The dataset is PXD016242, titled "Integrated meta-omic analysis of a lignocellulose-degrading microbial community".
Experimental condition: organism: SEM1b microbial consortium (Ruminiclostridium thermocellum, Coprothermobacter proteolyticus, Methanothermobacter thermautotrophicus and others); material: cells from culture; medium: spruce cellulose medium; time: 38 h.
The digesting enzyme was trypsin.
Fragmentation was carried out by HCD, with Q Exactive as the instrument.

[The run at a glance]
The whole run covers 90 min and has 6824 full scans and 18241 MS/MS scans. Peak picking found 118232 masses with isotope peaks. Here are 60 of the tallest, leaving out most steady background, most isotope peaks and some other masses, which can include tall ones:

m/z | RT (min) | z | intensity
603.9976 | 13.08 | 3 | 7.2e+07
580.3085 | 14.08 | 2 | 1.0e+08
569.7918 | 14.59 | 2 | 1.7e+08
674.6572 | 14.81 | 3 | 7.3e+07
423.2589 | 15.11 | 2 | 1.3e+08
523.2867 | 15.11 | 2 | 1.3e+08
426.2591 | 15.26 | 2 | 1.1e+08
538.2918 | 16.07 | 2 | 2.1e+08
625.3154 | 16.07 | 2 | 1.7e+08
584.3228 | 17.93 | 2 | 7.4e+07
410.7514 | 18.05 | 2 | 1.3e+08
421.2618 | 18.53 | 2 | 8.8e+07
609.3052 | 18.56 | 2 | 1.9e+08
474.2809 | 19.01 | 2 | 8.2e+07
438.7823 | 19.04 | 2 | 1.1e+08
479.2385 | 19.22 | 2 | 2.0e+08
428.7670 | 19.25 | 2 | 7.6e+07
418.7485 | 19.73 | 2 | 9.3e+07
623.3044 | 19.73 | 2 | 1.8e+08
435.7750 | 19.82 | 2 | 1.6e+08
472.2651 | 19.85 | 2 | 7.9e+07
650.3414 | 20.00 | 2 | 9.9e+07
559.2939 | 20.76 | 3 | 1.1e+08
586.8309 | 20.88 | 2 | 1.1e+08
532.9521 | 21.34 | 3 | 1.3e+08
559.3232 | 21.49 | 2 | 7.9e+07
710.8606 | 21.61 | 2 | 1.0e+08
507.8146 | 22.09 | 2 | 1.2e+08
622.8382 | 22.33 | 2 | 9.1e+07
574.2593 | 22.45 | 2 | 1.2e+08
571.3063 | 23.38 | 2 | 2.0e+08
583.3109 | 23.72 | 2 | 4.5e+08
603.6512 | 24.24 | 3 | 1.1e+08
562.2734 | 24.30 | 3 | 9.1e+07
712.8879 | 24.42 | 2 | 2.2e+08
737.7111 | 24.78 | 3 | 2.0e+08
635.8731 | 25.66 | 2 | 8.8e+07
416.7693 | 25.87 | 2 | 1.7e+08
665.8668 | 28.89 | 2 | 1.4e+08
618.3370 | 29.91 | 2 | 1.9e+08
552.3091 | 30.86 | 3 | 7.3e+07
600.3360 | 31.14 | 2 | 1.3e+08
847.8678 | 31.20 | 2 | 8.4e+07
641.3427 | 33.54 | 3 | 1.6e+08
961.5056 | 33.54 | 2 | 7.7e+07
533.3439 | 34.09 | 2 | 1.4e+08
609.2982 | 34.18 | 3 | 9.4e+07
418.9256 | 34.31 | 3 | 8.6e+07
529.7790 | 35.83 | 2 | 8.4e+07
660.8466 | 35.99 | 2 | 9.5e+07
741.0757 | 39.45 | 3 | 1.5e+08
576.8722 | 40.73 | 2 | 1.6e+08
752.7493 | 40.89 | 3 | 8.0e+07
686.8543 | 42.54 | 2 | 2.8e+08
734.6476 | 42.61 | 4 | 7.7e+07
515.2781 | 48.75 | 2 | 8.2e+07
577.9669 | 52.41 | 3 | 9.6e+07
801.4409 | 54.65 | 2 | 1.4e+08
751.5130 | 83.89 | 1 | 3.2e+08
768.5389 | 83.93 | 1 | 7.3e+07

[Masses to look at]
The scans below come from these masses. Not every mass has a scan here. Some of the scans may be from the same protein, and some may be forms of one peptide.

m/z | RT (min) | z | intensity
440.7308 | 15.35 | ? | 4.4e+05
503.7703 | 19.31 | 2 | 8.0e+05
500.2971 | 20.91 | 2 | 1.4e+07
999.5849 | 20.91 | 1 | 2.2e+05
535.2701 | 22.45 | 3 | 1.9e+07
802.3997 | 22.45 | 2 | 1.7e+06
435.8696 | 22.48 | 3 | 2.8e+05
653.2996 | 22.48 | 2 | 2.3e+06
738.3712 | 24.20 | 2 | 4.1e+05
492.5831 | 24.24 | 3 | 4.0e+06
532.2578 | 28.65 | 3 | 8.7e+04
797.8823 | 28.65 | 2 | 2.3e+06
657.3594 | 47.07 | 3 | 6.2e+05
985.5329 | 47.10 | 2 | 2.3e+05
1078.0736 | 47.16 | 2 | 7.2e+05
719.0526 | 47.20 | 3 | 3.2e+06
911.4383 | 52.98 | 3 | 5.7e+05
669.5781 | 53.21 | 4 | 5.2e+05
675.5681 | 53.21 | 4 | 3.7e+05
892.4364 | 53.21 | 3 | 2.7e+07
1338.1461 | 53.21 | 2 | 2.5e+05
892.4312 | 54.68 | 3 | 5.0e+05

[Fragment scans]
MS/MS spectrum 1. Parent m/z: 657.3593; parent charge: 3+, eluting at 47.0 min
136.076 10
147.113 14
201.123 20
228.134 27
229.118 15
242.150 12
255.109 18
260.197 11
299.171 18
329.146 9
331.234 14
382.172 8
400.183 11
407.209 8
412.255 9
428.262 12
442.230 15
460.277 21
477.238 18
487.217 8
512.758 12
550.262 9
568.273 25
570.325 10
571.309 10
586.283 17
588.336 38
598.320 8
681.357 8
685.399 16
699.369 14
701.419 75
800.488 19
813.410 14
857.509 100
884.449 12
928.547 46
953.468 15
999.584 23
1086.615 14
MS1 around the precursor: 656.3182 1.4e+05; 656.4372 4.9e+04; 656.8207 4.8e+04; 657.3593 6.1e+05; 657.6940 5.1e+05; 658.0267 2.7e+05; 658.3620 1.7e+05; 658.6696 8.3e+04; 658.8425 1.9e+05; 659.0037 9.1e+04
Possible peptides:
#1 SGGPTSVINASAAGVIQEALK (confidence 99%)
Annotated peaks: y(8) at 857.509, y(6) at 701.419, y(9) at 928.547, y(5) at 588.336, int. IN at 228.134, b(7)-H2O at 568.273, y(10) at 999.584, y(4) at 460.277, y(7) at 800.488, int. INA at 299.171, b(7) at 586.283, b(11)-H2O at 953.468, int. IQEA at 442.230, b(8) at 699.369, y(11) at 1086.615, y(1) at 147.113, b(9) at 813.410, y(3) at 331.234, int. IQ at 242.150, b(10) at 884.449, b(5) at 400.183, y(2) at 260.197, y(5)-H2O at 570.325, y(5)-NH3 at 571.309, int. QEA at 329.146, b(8)-H2O at 681.357, b(5)-H2O at 382.172, b(6) at 487.217

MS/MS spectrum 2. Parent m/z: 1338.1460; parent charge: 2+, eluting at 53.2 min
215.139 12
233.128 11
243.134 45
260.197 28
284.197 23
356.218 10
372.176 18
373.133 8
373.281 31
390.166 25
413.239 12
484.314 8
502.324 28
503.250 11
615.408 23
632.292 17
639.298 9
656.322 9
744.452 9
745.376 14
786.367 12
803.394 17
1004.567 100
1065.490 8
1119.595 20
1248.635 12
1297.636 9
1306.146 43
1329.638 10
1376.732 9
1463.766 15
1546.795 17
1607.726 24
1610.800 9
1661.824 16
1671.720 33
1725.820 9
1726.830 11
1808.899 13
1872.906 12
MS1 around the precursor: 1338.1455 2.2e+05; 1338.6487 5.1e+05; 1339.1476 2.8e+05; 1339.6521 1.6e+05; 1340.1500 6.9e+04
Possible peptides:
#1 GILEENFFDM(ox)SKEDPYELELLK (confidence 99%)
Annotated peaks: y(8) at 1004.567, int. LE at 243.134, parent-CH4SO^2 at 1306.146, b(14) at 1671.720, y(3) at 373.281, y(2) at 260.197, y(4) at 502.324, int. PYE at 390.166, b(14)-CH4SO at 1607.726, y(5) at 615.408, b(3) at 284.197, y(9) at 1119.595, int. LEE at 372.176, b(7) at 803.394, int. PYELE at 632.292, y(13)-CH4SO at 1546.795, y(14)-CH4SO at 1661.824, y(12) at 1463.766, int. PYELEL at 745.376, y(15)-CH4SO at 1808.899, y(10) at 1248.635, b(4) at 413.239, b(7)-NH3 at 786.367, y(15) at 1872.906, int. LE-CO at 215.139, int. PYEL at 503.250, y(14) M+1 at 1726.830, int. ILE at 356.218, parent-NH3^2 at 1329.638, y(14) at 1725.820, y(6) at 744.452, b(6) at 656.322, y(11) at 1376.732, b(6)-NH3 at 639.298, y(13) at 1610.800, y(4)-H2O at 484.314, int. EEN at 373.133, b(9) at 1065.490

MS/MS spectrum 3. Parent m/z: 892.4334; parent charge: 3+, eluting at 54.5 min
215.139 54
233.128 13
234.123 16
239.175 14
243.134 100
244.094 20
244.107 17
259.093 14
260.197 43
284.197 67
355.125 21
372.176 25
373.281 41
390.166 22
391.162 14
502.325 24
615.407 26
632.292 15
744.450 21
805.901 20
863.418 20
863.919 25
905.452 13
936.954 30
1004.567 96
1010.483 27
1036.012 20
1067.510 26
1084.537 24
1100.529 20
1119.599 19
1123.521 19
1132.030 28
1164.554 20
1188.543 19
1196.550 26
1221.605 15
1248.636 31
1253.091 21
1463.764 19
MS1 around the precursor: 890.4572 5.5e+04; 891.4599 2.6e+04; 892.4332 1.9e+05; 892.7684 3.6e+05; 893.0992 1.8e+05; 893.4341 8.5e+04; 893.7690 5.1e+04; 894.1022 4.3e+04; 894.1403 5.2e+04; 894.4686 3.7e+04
The same neutral mass as scan 2, at another charge. Recurring here: scan 2's y(3), y(4), y(5), y(6), y(8), y(9), y(10) and y(12).
Possible peptides:
#1 GILEENFFDM(ox)SKEDPYELELLK (confidence 99%)
Annotated peaks: int. LE at 243.134, y(8) at 1004.567, b(3) at 284.197, int. LE-CO at 215.139, y(2) at 260.197, y(3) at 373.281, y(10) at 1248.636, y(15)^2 at 936.954, y(18)^2 at 1132.030, y(16)^2 at 1010.483, y(5) at 615.407, y(19)^2 at 1196.550, y(17)^2 at 1067.510, int. LEE at 372.176, y(14)^2 M+1 at 863.919, y(4) at 502.325, int. PYE at 390.166, y(6) at 744.450, y(20)^2 at 1253.091, y(13)^2 at 805.901, y(14)^2 at 863.418, int. EN at 244.094, y(19)-CH4SO^2 at 1164.554, y(12) at 1463.764, y(9) at 1119.599, y(18)-NH3^2 at 1123.521, int. PYELE at 632.292, int. ENF at 391.162, int. EE at 259.093

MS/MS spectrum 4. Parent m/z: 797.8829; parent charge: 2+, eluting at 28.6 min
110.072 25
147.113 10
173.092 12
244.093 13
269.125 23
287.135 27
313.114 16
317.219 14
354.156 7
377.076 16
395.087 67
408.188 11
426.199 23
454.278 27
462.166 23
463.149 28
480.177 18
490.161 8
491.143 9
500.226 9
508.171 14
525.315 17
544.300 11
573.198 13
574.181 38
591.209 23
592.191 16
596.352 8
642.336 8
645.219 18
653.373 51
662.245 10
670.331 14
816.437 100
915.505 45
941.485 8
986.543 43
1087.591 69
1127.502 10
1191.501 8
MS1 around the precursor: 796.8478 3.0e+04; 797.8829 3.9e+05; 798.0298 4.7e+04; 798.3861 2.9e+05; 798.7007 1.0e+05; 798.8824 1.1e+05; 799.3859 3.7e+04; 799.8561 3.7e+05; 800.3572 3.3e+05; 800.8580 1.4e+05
Possible peptides:
#1 QDC(triox)ITAVYGAAHGIK (confidence 90%)
Annotated peaks: y(8) at 816.437, y(11) at 1087.591, b(3) at 395.087, y(7) at 653.373, y(9) at 915.505, y(10) at 986.543, y(4) at 454.278, immonium H at 110.072, b(5)-H2O at 591.209, a(4) at 480.177, y(5) at 525.315, b(3)-H2O at 377.076, b(5)-NH3 at 592.191, y(3) at 317.219, b(4) at 508.171, b(2) at 244.093, int. TA at 173.092, y(11)^2 at 544.300, b(6)-H2O at 662.245, y(1) at 147.113, b(4)-NH3 at 491.143, b(4)-H2O at 490.161, y(6) at 596.352

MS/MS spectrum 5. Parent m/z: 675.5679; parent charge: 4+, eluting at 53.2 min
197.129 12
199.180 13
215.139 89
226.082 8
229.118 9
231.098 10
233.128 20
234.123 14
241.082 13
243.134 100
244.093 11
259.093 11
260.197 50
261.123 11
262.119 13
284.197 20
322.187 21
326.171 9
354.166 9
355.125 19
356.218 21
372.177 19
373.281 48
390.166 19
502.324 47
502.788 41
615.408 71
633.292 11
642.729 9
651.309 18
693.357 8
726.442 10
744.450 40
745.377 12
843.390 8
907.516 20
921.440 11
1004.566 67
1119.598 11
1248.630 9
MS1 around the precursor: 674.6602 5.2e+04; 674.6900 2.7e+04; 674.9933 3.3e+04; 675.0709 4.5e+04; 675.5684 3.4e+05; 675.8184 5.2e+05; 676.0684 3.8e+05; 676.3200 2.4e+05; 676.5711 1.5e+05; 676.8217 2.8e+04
Possible peptides:
#1 GILEENFFDM(ox)SKEDPYELELLK with an aluminium ion in place of three protons (+23.958 Da); the site is not settled (confidence 40%)
Annotated peaks: int. LE at 243.134, int. LE-CO at 215.139, y(5) at 615.408, y(8) at 1004.566, y(2) at 260.197, y(3) at 373.281, y(4) at 502.324, y(8)^2 at 502.788, y(6) at 744.450, int. ILE at 356.218, int. PY-CO at 233.128, y(7) at 907.516, b(3) at 284.197, int. PYE at 390.166, int. LEE at 372.177, int. NF-CO at 234.123, int. NF at 262.119, int. EE-H2O at 241.082, int. PYELEL at 745.377, int. PY at 261.123, int. EN at 244.093, y(9) at 1119.598, int. EE at 259.093, int. EE-CO at 231.098, y(6)-H2O at 726.442, y(10) at 1248.630, int. LEE-H2O at 354.166, int. EN-H2O at 226.082

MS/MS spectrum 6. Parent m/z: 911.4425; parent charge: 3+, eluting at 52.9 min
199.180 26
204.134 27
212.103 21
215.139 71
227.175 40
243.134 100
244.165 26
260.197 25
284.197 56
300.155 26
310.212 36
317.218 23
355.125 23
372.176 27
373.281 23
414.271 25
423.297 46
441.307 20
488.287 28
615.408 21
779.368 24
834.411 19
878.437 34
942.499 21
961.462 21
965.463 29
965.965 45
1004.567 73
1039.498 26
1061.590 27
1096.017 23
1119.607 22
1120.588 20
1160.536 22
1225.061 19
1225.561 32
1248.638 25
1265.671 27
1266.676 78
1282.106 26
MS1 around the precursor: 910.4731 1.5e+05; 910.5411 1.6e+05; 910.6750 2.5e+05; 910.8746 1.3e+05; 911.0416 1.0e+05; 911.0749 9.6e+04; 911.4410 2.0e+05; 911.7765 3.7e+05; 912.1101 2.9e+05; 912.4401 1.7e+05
Relative to scan 3, the neutral mass is about 57.03 Da heavier. The peaks in common include scan 3's b(3), y(2), y(3), y(5), y(8) and y(10). Moved by the same mass, divided by the ion's charge: that scan's y(13)^2 to 834.411, y(15)^2 to 965.463, y(17)^2 to 1096.017, y(18)^2 to 1160.536, y(19)^2 to 1225.061.
Possible peptides:
#1 GILEENFFDM(ox)SK(cam)EDPYELELLK (confidence 70%)
Annotated peaks: y(8) at 1004.567, b(3) at 284.197, y(15)^2 M+1 at 965.965, y(19)^2 M+1 at 1225.561, y(15)^2 at 965.463, int. LEE at 372.176, y(10) at 1248.638, y(2) at 260.197, y(17)^2 at 1096.017, y(3) at 373.281, y(18)^2 at 1160.536, y(5) at 615.408, y(13)^2 at 834.411, y(19)^2 at 1225.061

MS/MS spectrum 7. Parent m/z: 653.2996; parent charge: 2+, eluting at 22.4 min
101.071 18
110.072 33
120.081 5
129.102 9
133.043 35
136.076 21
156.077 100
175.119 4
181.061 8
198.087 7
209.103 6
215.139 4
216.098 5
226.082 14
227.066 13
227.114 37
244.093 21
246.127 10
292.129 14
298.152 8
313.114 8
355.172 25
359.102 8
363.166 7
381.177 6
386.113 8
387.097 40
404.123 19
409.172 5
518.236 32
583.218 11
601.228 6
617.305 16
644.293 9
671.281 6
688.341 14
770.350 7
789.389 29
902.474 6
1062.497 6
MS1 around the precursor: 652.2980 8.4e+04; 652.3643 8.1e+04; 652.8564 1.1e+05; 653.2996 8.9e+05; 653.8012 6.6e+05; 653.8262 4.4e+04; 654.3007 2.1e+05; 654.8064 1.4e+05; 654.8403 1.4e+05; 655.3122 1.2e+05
Possible peptides:
#1 QDC(cam)ITAVYGAAH (confidence 99%)
Annotated peaks: y(1) at 156.077, b(3)-NH3 at 387.097, y(2) at 227.114, immonium C(cam) at 133.043, immonium H at 110.072, y(5) at 518.236, y(8) at 789.389, y(4) at 355.172, b(2) at 244.093, immonium Y at 136.076, b(3) at 404.123, a(1) at 101.071, y(6) at 617.305, y(7) at 688.341, b(2)-H2O at 226.082, int. YGA at 292.129, b(2)-NH3 at 227.066, parent-H2O^2 at 644.293, y(3) at 298.152, b(3)-H2O at 386.113, b(7)-H2O at 770.350, int. YGAA at 363.166, y(2)-H2O at 209.103, b(5)-NH3 at 601.228, b(6)-H2O at 671.281, y(9) at 902.474, y(10) at 1062.497, a(2) at 216.098, int. IT at 215.139

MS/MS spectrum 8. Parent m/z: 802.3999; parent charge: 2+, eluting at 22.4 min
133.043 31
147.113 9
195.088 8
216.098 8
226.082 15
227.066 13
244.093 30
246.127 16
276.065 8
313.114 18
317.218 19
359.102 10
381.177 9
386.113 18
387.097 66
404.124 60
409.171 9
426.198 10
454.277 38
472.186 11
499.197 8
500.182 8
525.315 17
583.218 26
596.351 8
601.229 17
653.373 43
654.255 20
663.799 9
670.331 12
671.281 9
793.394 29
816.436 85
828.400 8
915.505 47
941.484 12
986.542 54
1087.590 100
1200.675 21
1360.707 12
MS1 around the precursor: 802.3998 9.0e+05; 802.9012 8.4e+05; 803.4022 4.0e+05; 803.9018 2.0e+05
Relative to scan 4, this peptide measures about 9.03 Da heavier. The peaks in common include that scan's y(4), y(5), y(6), y(7), y(8), y(9), y(10) and y(11). Moved by the same mass: scan 4's b(3) to 404.124.
Possible peptides:
#1 QDC(cam)ITAVYGAAHGIK (confidence 99%)
Annotated peaks: y(11) at 1087.590, y(8) at 816.436, b(3)-NH3 at 387.097, b(3) at 404.124, y(10) at 986.542, y(9) at 915.505, y(7) at 653.373, y(4) at 454.277, immonium C(cam) at 133.043, b(2) at 244.093, parent-H2O^2 at 793.394, y(12) at 1200.675, y(3) at 317.218, b(3)-H2O at 386.113, b(5)-NH3 at 601.229, y(5) at 525.315, b(2)-H2O at 226.082, b(2)-NH3 at 227.066, y(13) at 1360.707, y(1) at 147.113, b(6)-H2O at 671.281, b(13)-H2O^2 at 663.799, b(4)-H2O at 499.197, b(4)-NH3 at 500.182, y(6) at 596.351, int. DC(cam) at 276.065, int. HG at 195.088, a(2) at 216.098

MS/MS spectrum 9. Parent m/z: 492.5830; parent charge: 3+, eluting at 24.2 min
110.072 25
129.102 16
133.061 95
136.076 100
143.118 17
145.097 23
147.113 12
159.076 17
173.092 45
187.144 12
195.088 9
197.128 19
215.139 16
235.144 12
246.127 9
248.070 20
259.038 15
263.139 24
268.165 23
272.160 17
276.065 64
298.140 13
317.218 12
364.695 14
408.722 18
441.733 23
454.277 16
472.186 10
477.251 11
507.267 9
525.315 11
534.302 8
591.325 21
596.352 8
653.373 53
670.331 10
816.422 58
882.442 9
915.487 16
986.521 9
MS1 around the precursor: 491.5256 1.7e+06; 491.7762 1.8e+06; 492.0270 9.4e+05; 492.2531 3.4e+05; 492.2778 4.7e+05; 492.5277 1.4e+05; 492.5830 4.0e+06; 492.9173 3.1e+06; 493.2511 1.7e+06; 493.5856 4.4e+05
Relative to scan 8, the neutral mass is about 128.06 Da lighter. Shared peaks include that scan's y(1), y(3), y(4), y(5), y(6) and y(7). Shifted by that mass: scan 8's b(3) to 276.065 (b(2) here).
Possible peptides:
#1 DC(cam)ITAVYGAAHGIK (confidence 99%)
Annotated peaks: immonium Y at 136.076, b(2) at 276.065, y(7) at 653.373, int. TA at 173.092, immonium H at 110.072, int. VY at 263.139, int. TA-CO at 145.097, a(2) at 248.070, int. IT-H2O at 197.128, y(8)^2 at 408.722, int. TAV at 272.160, y(1)-H2O at 129.102, int. IT at 215.139, y(4) at 454.277, int. VY-CO at 235.144, int. IT-CO at 187.144, y(1) at 147.113, y(3) at 317.218, y(5) at 525.315, b(4)-H2O at 472.186, int. HG at 195.088, y(6) at 596.352

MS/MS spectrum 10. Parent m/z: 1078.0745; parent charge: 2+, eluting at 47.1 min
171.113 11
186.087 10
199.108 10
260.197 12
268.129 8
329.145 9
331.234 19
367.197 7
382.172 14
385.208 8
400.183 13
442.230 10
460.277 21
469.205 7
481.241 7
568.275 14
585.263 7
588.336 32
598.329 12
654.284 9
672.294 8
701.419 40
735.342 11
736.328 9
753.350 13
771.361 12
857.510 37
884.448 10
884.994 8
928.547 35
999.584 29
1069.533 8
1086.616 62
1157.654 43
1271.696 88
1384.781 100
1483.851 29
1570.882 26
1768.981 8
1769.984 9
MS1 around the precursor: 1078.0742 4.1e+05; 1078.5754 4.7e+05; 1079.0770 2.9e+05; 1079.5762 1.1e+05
Compared with scan 1, this peptide measures about 185.08 Da heavier. Shared peaks include scan 1's y(3), y(4), y(5), y(6), y(8), y(9), y(10) and y(11). Shifted by that mass: that scan's b(5) to 585.263 (b(7) here), b(6) to 672.294 (b(8) here), b(7) to 771.361 (b(9) here), b(8) to 884.448 (b(10) here), b(10) to 1069.533 (b(12) here).
Possible peptides:
#1 GQSGGPTSVINASAAGVIQEALK (confidence 99%)
Annotated peaks: y(14) at 1384.781, y(13) at 1271.696, y(11) at 1086.616, y(12) at 1157.654, y(6) at 701.419, y(8) at 857.510, y(9) at 928.547, y(5) at 588.336, y(10) at 999.584, y(15) at 1483.851, y(16) at 1570.882, y(4) at 460.277, y(3) at 331.234, b(9)-H2O at 753.350, y(2) at 260.197, b(9) at 771.361, int. PT-CO at 171.113, int. IQEA at 442.230, b(2) at 186.087, int. PT at 199.108, b(10) at 884.448, y(18) M+1 at 1769.984, int. QEA at 329.145, b(8)-H2O at 654.284, b(12) at 1069.533, b(8) at 672.294, y(18) at 1768.981, y(18)^2 at 884.994, int. PTSV at 385.208, b(7) at 585.263

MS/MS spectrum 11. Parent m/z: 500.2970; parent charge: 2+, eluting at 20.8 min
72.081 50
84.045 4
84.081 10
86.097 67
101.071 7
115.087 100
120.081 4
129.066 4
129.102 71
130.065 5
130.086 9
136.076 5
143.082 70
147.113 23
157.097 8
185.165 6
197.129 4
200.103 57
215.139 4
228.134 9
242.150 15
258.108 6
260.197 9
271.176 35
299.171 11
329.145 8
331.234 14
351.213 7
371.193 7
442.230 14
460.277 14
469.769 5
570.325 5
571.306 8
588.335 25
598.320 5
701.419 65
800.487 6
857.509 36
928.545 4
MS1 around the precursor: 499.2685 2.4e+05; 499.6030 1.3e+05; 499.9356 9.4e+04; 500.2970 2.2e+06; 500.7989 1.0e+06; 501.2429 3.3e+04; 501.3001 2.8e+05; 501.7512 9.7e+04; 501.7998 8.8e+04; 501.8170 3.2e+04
Compared with scan 1, the neutral mass is about 970.48 Da lighter. Shared peaks include scan 1's y(2), y(3), y(4), y(5), y(6), y(7), y(8) and y(9).
Possible peptides:
#1 AAGVIQEALK (confidence 99%)
Annotated peaks: a(2) at 115.087, y(1)-H2O at 129.102, b(2) at 143.082, immonium L/I at 86.097, y(6) at 701.419, b(3) at 200.103, immonium V at 72.081, y(8) at 857.509, a(4) at 271.176, y(5) at 588.335, y(1) at 147.113, int. IQ at 242.150, y(4) at 460.277, y(3) at 331.234, int. IQEA at 442.230, b(4) at 299.171, immonium K-NH3 at 84.081, y(1)-NH3 at 130.086, int. AGV at 228.134, y(2) at 260.197, int. GV at 157.097, int. QEA at 329.145, y(5)-NH3 at 571.306, immonium Q at 101.071, y(6)^2 at 351.213, int. IQE at 371.193, int. QE at 258.108, y(7) at 800.487, y(5)-H2O at 570.325, int. AG at 129.066, y(9) at 928.545, immonium E-H2O at 84.045

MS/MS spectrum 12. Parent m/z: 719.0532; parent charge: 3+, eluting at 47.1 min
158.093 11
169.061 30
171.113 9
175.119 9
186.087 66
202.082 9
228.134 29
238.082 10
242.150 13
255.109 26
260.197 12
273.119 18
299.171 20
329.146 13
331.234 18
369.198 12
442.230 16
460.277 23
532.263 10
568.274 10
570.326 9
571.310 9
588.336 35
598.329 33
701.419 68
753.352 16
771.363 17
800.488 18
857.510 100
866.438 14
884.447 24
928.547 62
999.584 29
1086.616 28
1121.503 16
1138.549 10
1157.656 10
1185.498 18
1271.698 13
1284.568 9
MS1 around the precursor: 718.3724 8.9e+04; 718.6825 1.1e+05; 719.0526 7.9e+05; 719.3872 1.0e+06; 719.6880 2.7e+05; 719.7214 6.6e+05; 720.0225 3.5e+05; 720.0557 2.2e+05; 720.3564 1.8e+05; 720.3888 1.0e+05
The same neutral mass as scan 10, at another charge and at about the same time. The peaks in common include scan 10's y(5), y(6), y(8), y(9), y(10), y(11), y(12) and y(13).
Possible peptides:
#1 GQSGGPTSVINASAAGVIQEALK (confidence 99%)
Annotated peaks: y(8) at 857.510, y(6) at 701.419, b(2) at 186.087, y(9) at 928.547, y(5) at 588.336, b(2)-NH3 at 169.061, int. IN at 228.134, y(10) at 999.584, y(11) at 1086.616, b(3)-H2O at 255.109, b(10) at 884.447, y(4) at 460.277, int. INA at 299.171, b(3) at 273.119, y(7) at 800.488, y(3) at 331.234, b(9) at 771.363, b(9)-H2O at 753.352, int. IQEA at 442.230, b(10)-H2O at 866.438, y(13) at 1271.698, int. QEA at 329.146, int. IQ at 242.150, y(2) at 260.197, a(2) at 158.093, y(12) at 1157.656, b(13)-H2O at 1138.549, int. SGG at 202.082, y(5)-NH3 at 571.310, y(5)-H2O at 570.326

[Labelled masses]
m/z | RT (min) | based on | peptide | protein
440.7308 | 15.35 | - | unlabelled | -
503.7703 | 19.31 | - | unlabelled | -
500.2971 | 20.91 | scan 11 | AAGVIQEALK | pfp
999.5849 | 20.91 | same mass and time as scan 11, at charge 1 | AAGVIQEALK | pfp
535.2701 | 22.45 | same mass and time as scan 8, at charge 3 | QDC(cam)ITAVYGAAHGIK | pfp
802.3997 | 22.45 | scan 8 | QDC(cam)ITAVYGAAHGIK | pfp
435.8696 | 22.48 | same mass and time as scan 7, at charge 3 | QDC(cam)ITAVYGAAH | pfp
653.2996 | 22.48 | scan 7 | QDC(cam)ITAVYGAAH | pfp
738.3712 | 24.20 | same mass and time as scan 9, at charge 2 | DC(cam)ITAVYGAAHGIK | pfp
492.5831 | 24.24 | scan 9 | DC(cam)ITAVYGAAHGIK | pfp
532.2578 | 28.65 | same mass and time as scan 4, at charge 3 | QDC(triox)ITAVYGAAHGIK | pfp
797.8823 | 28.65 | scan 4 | QDC(triox)ITAVYGAAHGIK | pfp
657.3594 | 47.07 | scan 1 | SGGPTSVINASAAGVIQEALK | pfp
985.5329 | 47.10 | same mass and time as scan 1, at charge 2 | SGGPTSVINASAAGVIQEALK | pfp
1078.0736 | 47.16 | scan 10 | GQSGGPTSVINASAAGVIQEALK | pfp
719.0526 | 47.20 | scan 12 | GQSGGPTSVINASAAGVIQEALK | pfp
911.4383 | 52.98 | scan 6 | GILEENFFDM(ox)SK(cam)EDPYELELLK (uncertain) | pfp, if the peptide is right
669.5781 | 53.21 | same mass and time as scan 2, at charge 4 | GILEENFFDM(ox)SKEDPYELELLK | pfp
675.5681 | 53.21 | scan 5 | GILEENFFDM(ox)SKEDPYELELLK plus an aluminium ion in place of three protons (+23.958 Da), site not determined (only a guess) | pfp, if the peptide is right
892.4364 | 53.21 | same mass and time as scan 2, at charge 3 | GILEENFFDM(ox)SKEDPYELELLK | pfp
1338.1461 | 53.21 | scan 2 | GILEENFFDM(ox)SKEDPYELELLK | pfp
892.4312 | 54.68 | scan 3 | GILEENFFDM(ox)SKEDPYELELLK | pfp

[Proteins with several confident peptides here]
- Scans 1, 2, 3, 4, 7, 8, 9, 10, 11 and 12: 7 peptides of Pyrophosphate--fructose 6-phosphate 1-phosphotransferase (pfp, A3DCA6, Acetivibrio thermocellus). These scans cover residues 11-70 of its 415 residues. Scans 5 and 6 may belong here too.